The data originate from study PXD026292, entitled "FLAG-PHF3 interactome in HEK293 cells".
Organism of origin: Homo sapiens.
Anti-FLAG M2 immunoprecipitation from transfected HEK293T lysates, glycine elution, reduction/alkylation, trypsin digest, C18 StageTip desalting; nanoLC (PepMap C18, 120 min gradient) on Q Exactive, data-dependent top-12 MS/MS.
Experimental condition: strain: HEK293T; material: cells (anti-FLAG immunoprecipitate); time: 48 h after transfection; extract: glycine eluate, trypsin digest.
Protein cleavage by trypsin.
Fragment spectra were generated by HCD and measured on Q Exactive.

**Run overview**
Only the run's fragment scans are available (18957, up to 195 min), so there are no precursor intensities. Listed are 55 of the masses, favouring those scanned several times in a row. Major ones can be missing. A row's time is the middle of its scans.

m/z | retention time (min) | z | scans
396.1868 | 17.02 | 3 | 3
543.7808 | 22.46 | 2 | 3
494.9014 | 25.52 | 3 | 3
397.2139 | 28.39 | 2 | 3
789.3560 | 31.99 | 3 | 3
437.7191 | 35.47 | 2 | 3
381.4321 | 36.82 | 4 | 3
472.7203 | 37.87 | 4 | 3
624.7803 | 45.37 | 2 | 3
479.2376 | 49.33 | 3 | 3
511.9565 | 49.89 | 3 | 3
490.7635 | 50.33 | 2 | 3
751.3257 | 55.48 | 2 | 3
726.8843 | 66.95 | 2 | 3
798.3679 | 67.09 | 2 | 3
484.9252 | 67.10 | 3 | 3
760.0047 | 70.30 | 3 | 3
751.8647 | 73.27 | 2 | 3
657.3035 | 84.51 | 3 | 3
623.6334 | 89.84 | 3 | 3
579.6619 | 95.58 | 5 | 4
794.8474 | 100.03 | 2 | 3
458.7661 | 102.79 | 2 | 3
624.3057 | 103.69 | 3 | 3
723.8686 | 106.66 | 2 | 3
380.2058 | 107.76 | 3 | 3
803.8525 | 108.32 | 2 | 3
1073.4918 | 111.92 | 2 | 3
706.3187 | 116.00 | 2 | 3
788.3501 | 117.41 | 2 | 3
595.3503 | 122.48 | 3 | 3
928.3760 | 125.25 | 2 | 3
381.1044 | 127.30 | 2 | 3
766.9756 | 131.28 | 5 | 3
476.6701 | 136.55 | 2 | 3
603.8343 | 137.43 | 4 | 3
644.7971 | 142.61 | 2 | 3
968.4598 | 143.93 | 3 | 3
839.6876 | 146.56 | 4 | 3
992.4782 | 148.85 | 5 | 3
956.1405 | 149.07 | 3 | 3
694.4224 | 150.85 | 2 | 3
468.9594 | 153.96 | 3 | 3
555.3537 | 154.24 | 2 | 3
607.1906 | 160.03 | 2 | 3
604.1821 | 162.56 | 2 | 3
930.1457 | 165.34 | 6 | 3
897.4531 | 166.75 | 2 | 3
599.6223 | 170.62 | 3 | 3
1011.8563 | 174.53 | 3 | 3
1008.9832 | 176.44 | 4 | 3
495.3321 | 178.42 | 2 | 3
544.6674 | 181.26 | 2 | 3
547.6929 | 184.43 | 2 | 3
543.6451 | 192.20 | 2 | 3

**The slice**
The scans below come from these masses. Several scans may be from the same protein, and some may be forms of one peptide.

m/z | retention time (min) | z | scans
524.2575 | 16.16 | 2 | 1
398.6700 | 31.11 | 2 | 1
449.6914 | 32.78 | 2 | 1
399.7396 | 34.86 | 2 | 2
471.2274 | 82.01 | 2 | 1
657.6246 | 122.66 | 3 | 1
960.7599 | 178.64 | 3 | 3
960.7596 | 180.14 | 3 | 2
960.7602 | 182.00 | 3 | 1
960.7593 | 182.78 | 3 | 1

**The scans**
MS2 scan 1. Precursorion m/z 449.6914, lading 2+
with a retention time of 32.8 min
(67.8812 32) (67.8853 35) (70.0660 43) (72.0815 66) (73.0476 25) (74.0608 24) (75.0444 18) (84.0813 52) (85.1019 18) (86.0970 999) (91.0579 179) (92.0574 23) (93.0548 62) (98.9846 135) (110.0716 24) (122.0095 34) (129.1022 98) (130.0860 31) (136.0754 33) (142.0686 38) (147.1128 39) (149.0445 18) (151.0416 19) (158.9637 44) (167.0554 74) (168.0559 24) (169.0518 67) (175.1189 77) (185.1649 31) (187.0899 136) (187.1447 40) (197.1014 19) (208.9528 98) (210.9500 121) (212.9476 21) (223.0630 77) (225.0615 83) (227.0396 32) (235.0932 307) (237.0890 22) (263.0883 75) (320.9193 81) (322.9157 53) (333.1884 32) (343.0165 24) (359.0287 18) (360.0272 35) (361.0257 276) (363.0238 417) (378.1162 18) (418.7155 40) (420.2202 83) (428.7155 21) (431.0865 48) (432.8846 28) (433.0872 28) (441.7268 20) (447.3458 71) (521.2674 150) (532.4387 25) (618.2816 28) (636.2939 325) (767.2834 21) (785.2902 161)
Top candidate: LC[Methylthio]DTSSAR [0.99]
Peak identities:
74.0608: immonium T
86.0970: immonium L/I
175.1189: y1
235.0932: a2
263.0883: b2
333.1884: y3
378.1162: b3
420.2202: y4
521.2674: y5
618.2816: y6-H2O
636.2939: y6
767.2834: y7-H2O
785.2902: y7

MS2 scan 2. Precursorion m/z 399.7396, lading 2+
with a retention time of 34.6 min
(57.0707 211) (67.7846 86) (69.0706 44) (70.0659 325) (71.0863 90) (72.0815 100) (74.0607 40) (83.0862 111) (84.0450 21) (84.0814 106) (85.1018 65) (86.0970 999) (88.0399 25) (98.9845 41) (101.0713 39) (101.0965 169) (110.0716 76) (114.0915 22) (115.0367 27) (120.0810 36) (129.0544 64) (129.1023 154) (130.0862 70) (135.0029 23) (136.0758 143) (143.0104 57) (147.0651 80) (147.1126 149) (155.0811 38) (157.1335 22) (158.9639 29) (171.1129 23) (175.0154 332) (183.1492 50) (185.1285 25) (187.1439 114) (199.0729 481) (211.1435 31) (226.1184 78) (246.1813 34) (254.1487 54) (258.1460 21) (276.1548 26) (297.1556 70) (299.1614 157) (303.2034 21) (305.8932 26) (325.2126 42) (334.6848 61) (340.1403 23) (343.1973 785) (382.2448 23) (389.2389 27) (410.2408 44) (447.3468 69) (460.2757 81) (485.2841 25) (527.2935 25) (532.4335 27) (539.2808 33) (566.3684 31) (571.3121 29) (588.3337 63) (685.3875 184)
Top candidate: IPQALEK [0.99]
Peak identities:
70.0659: immonium P
84.0450: immonium E-H2O
84.0814: immonium K-NH3
86.0970: immonium L/I
101.0713: immonium Q
129.1023: y1-H2O
130.0862: y1-NH3
147.1126: y1
157.1335: AL-CO internal
183.1492: a2
185.1285: AL internal
211.1435: b2
226.1184: PQ internal
258.1460: y2-H2O
276.1548: y2
297.1556: PQA internal
334.6848: y6-NH3++
343.1973: y6++
382.2448: a4
389.2389: y3
410.2408: b4
460.2757: y4
539.2808: PQALE internal
571.3121: y5-NH3
588.3337: y5
685.3875: y6

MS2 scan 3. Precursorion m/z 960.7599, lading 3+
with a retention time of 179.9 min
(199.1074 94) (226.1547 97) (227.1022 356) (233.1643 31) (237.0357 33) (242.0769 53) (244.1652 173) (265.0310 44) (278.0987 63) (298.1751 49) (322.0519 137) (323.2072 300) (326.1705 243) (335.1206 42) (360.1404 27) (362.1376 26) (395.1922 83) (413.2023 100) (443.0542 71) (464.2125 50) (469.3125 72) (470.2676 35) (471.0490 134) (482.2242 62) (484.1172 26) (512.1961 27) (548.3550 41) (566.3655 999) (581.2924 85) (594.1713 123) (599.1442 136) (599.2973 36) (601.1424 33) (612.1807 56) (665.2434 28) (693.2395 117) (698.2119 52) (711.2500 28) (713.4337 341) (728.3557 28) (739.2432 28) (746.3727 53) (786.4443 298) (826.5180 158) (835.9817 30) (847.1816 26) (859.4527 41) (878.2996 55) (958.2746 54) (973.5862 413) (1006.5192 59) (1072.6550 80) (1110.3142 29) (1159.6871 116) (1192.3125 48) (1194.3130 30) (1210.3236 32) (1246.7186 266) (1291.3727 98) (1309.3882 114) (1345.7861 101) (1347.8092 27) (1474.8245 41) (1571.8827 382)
Top candidate: DC[Methylthio]GC[Methylthio]KPC[Trioxidation]IC[Methylthio]TVPEVSSVFIFPPKPK [0.85]
Peak identities:
199.1074: PE-CO internal
226.1547: y2-H2O
227.1022: PE internal
237.0357: a2
244.1652: y2
265.0310: b2
278.0987: C[Methylthio]K internal
298.1751: TVP internal
322.0519: b3
323.2072: PPK internal
326.1705: VPE internal
335.1206: GC[Methylthio]K internal
362.1376: PC[Trioxidation]I internal
413.2023: PEVS internal
443.0542: a4
469.3125: y4
471.0490: b4
484.1172: C[Methylthio]GC[Methylthio]K internal
566.3655: y5
599.1442: b5
612.1807: PC[Trioxidation]IC[Methylthio]T internal
711.2500: PC[Trioxidation]IC[Methylthio]TV internal
713.4337: y6
786.4443: y14++
826.5180: y7
835.9817: y15++
973.5862: y8
1072.6550: y9
1159.6871: y10
1192.3125: b10-H2O
1210.3236: b10
1246.7186: y11
1291.3727: b11-H2O
1309.3882: b11
1345.7861: y12
1474.8245: y13
1571.8827: y14

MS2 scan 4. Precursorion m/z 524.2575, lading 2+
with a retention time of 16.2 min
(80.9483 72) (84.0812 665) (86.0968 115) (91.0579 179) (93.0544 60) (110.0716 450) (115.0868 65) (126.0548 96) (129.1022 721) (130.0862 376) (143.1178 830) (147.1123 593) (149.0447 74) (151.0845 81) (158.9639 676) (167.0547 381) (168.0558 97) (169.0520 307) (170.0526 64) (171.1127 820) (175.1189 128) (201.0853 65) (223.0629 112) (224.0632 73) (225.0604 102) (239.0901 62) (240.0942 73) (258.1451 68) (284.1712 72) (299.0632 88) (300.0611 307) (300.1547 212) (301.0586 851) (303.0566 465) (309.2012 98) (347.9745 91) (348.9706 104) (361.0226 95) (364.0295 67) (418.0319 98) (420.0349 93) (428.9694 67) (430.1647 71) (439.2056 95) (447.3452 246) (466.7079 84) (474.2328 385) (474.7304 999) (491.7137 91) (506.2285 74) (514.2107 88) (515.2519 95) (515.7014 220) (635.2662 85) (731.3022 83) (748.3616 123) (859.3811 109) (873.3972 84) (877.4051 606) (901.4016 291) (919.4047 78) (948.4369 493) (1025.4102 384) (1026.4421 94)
Top candidate: VAEIEHAEK and a sodium ion in place of a proton (+21.982 Da), position not fixed by the fragments [0.90]
Peak identities:
84.0812: immonium K-NH3
86.0968: immonium L/I
110.0716: immonium H
129.1022: y1-H2O
130.0862: y1-NH3
143.1178: a2
147.1123: y1
171.1127: b2
201.0853: AE internal
300.1547: b3
439.2056: y7++
474.7304: y8++
506.2285: y4
515.2519: precursor-H2O++
635.2662: y5
748.3616: y6
859.3811: y7-H2O
877.4051: y7
901.4016: b8
948.4369: y8

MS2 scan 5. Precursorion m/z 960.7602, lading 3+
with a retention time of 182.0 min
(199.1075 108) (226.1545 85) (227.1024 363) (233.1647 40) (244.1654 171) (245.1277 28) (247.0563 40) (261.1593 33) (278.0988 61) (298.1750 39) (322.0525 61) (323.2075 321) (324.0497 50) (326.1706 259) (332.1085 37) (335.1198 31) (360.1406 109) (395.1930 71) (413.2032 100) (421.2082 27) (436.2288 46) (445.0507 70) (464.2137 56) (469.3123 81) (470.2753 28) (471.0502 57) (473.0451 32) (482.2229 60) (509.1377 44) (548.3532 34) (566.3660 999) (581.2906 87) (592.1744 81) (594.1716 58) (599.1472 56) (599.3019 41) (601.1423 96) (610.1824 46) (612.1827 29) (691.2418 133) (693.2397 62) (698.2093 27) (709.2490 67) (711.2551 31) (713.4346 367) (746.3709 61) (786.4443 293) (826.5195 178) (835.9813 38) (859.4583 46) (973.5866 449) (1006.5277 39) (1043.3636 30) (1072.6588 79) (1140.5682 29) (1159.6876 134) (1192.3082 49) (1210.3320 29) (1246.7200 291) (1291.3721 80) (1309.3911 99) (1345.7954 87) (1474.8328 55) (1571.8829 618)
Same precursor as scan 3, but 2 min later. A modification may sit on another residue here, which would move the fragments between the two sites. The peaks in common include that scan's y9, y10, y11, y12, y13, y14, y14++ and y15++.
Top candidate: DC[Methylthio]GC[Trioxidation]KPC[Methylthio]IC[Methylthio]TVPEVSSVFIFPPKPK [0.90]
Peak identities:
199.1075: PE-CO internal
226.1545: y2-H2O
227.1024: PE internal
233.1647: FI-CO internal
244.1654: y2
245.1277: FP internal
247.0563: PC[Methylthio] internal
261.1593: FI internal
298.1750: TVP internal
322.0525: b3
323.2075: PPK internal
326.1706: VPE internal
360.1406: PC[Methylthio]I internal
413.2032: PEVS internal
421.2082: SSVF internal
445.0507: a4
469.3123: y4
470.2753: FPPK internal
473.0451: b4
509.1377: PC[Methylthio]IC[Methylthio] internal
566.3660: y5
599.3019: PEVSSV internal
601.1423: b5
610.1824: PC[Methylthio]IC[Methylthio]T internal
709.2490: PC[Methylthio]IC[Methylthio]TV internal
713.4346: y6
786.4443: y14++
826.5195: y7
835.9813: y15++
973.5866: y8
1072.6588: y9
1140.5682: y20++
1159.6876: y10
1192.3082: b10-H2O
1246.7200: y11
1291.3721: b11-H2O
1309.3911: b11
1345.7954: y12
1474.8328: y13
1571.8829: y14

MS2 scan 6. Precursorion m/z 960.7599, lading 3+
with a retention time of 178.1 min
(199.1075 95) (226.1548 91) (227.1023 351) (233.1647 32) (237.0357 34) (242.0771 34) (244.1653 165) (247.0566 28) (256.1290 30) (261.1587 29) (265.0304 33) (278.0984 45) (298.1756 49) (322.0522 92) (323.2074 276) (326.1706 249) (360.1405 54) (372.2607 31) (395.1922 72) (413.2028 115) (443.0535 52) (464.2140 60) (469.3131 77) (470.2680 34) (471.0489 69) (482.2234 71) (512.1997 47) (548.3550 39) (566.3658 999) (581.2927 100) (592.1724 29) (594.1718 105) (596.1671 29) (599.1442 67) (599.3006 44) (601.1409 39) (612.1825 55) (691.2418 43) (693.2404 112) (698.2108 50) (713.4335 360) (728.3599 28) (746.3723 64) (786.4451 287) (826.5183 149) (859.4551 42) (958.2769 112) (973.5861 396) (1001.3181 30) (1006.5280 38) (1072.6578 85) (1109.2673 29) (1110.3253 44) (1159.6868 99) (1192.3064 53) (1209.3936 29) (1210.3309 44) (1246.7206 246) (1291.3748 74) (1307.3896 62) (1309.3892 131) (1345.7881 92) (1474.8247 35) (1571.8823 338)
Same precursor as scan 3, but 2 min earlier. A modification may sit on another residue here, which would move the fragments between the two sites. The peaks in common include that scan's y8, y9, y10, y11, y12, y13, y14 and y14++.
Top candidate: DC[Methylthio]GC[Methylthio]KPC[Methylthio]IC[Trioxidation]TVPEVSSVFIFPPKPK [0.90]
Peak identities:
199.1075: PE-CO internal
226.1548: y2-H2O
227.1023: PE internal
233.1647: FI-CO internal
237.0357: a2
244.1653: y2
247.0566: PC[Methylthio] internal
261.1587: FI internal
265.0304: b2
278.0984: C[Methylthio]K internal
298.1756: TVP internal
322.0522: b3
323.2074: PPK internal
326.1706: VPE internal
360.1405: PC[Methylthio]I internal
372.2607: y3
413.2028: PEVS internal
443.0535: a4
469.3131: y4
471.0489: b4
566.3658: y5
599.1442: b5
599.3006: PEVSSV internal
612.1825: PC[Methylthio]IC[Trioxidation]T internal
713.4335: y6
786.4451: y14++
826.5183: y7
958.2769: b8
973.5861: y8
1072.6578: y9
1109.2673: b9
1159.6868: y10
1192.3064: b10-H2O
1246.7206: y11
1291.3748: b11-H2O
1309.3892: b11
1345.7881: y12
1474.8247: y13
1571.8823: y14

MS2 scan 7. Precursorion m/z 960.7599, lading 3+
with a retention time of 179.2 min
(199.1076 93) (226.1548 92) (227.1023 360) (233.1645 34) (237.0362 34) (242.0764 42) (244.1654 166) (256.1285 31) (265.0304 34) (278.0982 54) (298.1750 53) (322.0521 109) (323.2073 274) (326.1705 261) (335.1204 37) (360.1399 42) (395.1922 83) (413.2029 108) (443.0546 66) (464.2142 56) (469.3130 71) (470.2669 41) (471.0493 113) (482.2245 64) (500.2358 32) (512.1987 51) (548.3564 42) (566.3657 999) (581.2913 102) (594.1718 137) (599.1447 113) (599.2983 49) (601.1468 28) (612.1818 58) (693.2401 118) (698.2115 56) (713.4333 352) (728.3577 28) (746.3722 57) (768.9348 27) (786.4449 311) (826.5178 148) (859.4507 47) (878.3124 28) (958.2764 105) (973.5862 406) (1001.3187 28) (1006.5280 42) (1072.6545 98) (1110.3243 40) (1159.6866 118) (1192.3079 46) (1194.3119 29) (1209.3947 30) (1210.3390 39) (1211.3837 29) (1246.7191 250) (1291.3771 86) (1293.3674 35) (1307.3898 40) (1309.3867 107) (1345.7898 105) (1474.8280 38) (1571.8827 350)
The same precursor as scan 3. A modification may sit on another residue here, which would move the fragments between the two sites. Recurring here: that scan's y8, y9, y10, y11, y12, y13, y14 and y14++.
Top candidate: DC[Methylthio]GC[Methylthio]KPC[Methylthio]IC[Trioxidation]TVPEVSSVFIFPPKPK [0.90]
Peak identities:
199.1076: PE-CO internal
226.1548: y2-H2O
227.1023: PE internal
237.0362: a2
244.1654: y2
265.0304: b2
278.0982: C[Methylthio]K internal
298.1750: TVP internal
322.0521: b3
323.2073: PPK internal
326.1705: VPE internal
335.1204: GC[Methylthio]K internal
360.1399: PC[Methylthio]I internal
413.2029: PEVS internal
443.0546: a4
469.3130: y4
471.0493: b4
500.2358: PEVSS internal
566.3657: y5
599.1447: b5
612.1818: PC[Methylthio]IC[Trioxidation]T internal
713.4333: y6
786.4449: y14++
826.5178: y7
958.2764: b8
973.5862: y8
1072.6545: y9
1159.6866: y10
1192.3079: b10-H2O
1246.7191: y11
1291.3771: b11-H2O
1309.3867: b11
1345.7898: y12
1474.8280: y13
1571.8827: y14

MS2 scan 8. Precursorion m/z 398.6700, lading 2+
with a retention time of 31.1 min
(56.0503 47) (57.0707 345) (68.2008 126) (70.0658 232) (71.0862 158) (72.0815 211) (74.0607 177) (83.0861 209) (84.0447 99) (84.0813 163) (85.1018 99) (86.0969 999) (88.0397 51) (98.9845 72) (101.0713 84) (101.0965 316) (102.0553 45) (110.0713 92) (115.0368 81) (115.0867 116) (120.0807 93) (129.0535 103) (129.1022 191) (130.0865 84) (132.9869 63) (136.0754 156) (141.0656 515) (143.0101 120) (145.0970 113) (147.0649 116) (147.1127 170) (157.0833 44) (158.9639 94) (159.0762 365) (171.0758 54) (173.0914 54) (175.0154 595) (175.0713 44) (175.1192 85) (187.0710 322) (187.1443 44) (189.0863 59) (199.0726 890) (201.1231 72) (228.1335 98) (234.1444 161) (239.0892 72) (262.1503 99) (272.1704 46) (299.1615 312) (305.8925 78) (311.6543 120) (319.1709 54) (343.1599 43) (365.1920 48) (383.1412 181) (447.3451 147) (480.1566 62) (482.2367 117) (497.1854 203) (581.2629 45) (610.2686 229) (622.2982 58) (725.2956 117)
Top candidate: ADLNC[Methylthio]SK [0.99]
Peak identities:
84.0813: immonium K-NH3
86.0969: immonium L/I
88.0397: immonium D
129.1022: y1-H2O
130.0865: y1-NH3
147.1127: y1
159.0762: a2
187.0710: b2
234.1444: y2
343.1599: DLN internal
383.1412: y3
480.1566: y4-NH3
497.1854: y4
610.2686: y5
725.2956: y6

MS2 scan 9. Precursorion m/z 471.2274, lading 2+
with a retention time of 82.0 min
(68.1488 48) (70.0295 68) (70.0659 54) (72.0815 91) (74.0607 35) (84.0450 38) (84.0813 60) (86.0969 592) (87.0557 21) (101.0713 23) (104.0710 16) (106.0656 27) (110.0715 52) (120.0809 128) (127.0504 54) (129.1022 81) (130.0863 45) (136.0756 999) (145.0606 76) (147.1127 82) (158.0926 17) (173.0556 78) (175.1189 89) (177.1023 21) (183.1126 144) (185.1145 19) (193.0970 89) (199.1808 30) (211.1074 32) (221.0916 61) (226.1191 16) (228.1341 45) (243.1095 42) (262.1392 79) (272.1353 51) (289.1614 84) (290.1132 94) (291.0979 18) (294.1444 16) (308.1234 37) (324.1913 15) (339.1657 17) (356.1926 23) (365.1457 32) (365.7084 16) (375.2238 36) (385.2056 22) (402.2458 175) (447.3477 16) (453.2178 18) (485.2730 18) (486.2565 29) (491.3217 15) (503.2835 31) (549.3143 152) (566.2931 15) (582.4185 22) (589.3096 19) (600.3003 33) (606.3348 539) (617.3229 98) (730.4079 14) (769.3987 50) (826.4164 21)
Top candidate: N[Deamidated]GYGFINR [0.99]
Peak identities:
86.0969: immonium L/I
87.0557: immonium N
120.0809: immonium F
136.0756: immonium Y
145.0606: a2
158.0926: y1-NH3
173.0556: b2
175.1189: y1
193.0970: GY-CO internal
221.0916: GY internal
228.1341: IN internal
272.1353: y2-NH3
289.1614: y2
308.1234: a3
385.2056: y6++
402.2458: y3
549.3143: y4
589.3096: y5-NH3
606.3348: y5
769.3987: y6
826.4164: y7

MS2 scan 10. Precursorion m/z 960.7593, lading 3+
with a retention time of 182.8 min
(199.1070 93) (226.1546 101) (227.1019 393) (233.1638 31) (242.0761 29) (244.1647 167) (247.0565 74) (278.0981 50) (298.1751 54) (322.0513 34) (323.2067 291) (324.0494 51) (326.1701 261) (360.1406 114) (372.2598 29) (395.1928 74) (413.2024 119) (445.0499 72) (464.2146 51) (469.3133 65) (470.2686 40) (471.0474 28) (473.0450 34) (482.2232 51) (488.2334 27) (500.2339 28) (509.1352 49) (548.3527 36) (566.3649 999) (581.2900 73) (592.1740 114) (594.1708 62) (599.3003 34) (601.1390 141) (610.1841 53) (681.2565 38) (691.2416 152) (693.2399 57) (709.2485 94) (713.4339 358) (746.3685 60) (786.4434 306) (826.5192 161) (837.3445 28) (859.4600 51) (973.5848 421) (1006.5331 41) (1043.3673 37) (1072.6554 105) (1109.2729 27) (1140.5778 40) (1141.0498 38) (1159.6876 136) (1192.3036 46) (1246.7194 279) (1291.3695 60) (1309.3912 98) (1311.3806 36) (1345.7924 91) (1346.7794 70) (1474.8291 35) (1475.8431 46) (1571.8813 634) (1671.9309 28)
The same precursor as scan 3, but 3 min later. A modification may sit on another residue here, which would move the fragments between the two sites. The peaks in common include scan 3's y8, y9, y10, y11, y12, y13, y14 and y14++.
Top candidate: DC[Trioxidation]GC[Methylthio]KPC[Methylthio]IC[Methylthio]TVPEVSSVFIFPPKPK [0.85]
Peak identities:
199.1070: PE-CO internal
226.1546: y2-H2O
227.1019: PE internal
244.1647: y2
247.0565: PC[Methylthio] internal
278.0981: C[Methylthio]K internal
298.1751: TVP internal
323.2067: PPK internal
324.0494: b3
326.1701: VPE internal
360.1406: PC[Methylthio]I internal
372.2598: y3
413.2024: PEVS internal
445.0499: a4
469.3133: y4
473.0450: b4
488.2334: KPC[Methylthio]I internal
500.2339: PEVSS internal
509.1352: PC[Methylthio]IC[Methylthio] internal
566.3649: y5
599.3003: PEVSSV internal
601.1390: b5
610.1841: PC[Methylthio]IC[Methylthio]T internal
709.2485: PC[Methylthio]IC[Methylthio]TV internal
713.4339: y6
786.4434: y14++
826.5192: y7
973.5848: y8
1072.6554: y9
1109.2729: b9
1140.5778: y20++
1159.6876: y10
1192.3036: b10-H2O
1246.7194: y11
1291.3695: b11-H2O
1309.3912: b11
1345.7924: y12
1474.8291: y13
1475.8431: y13 iso1
1571.8813: y14

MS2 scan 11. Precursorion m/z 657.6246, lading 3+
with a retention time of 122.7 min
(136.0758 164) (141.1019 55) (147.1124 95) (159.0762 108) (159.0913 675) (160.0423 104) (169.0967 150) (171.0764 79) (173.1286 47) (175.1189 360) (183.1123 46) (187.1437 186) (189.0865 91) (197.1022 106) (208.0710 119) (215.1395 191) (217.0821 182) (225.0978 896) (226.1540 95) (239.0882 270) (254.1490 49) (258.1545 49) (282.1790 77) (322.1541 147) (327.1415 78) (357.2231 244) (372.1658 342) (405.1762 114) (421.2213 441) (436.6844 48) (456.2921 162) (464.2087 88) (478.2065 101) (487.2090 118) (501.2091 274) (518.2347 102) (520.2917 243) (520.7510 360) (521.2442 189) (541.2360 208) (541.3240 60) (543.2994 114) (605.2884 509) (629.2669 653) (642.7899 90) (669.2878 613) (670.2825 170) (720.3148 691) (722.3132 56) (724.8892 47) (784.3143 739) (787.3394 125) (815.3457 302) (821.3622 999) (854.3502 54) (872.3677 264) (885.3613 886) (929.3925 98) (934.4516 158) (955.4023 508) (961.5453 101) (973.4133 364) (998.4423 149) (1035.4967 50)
Top candidate: SHFEQWGTLTDC[Methylthio]VVM[Oxidation]R [0.99]
Peak identities:
159.0762: GT internal
159.0913: immonium W
175.1189: y1
187.1437: TL-CO internal
189.0865: TD-CO internal
197.1022: a2
215.1395: TL internal
217.0821: TD internal
225.0978: b2
258.1545: y2-CH4SO
322.1541: y2
357.2231: y3-CH4SO
372.1658: b3
405.1762: FEQ internal
421.2213: y3
436.6844: b7++
456.2921: y4-CH4SO
478.2065: b8-H2O++
487.2090: b8++
501.2091: b4
520.2917: y4
605.2884: y5-CH4SO
629.2669: b5
642.7899: b11-H2O++
669.2878: y5
720.3148: y6-CH4SO
784.3143: y6
815.3457: b6
821.3622: y7-CH4SO
854.3502: b7-H2O
872.3677: b7
885.3613: y7
934.4516: y8-CH4SO
955.4023: b8-H2O
973.4133: b8
998.4423: y8
1035.4967: y9-CH4SO

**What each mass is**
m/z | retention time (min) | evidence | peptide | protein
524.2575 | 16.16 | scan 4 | VAEIEHAEK plus a sodium ion in place of a proton (+21.982 Da), site not determined | CCT2
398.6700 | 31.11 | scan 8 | ADLNC[Methylthio]SK | OBI1
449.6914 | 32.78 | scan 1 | LC[Methylthio]DTSSAR | OBI1
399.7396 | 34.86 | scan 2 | IPQALEK | SF3B2
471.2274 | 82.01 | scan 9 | N[Deamidated]GYGFINR | YBX1 (or a close relative)
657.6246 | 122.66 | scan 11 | SHFEQWGTLTDC[Methylthio]VVM[Oxidation]R | HNRNPA1 (or a close relative)
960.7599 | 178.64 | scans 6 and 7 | DC[Methylthio]GC[Methylthio]KPC[Methylthio]IC[Trioxidation]TVPEVSSVFIFPPKPK | -
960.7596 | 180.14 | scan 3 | DC[Methylthio]GC[Methylthio]KPC[Trioxidation]IC[Methylthio]TVPEVSSVFIFPPKPK | -
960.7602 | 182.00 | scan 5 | DC[Methylthio]GC[Trioxidation]KPC[Methylthio]IC[Methylthio]TVPEVSSVFIFPPKPK | -
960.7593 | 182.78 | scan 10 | DC[Trioxidation]GC[Methylthio]KPC[Methylthio]IC[Methylthio]TVPEVSSVFIFPPKPK | -

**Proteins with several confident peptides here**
- Scans 1 and 8: 2 peptides of ORC ubiquitin ligase 1 (OBI1, Q5W0B1). These scans cover residues 320-327 and 334-340 of its 726 residues.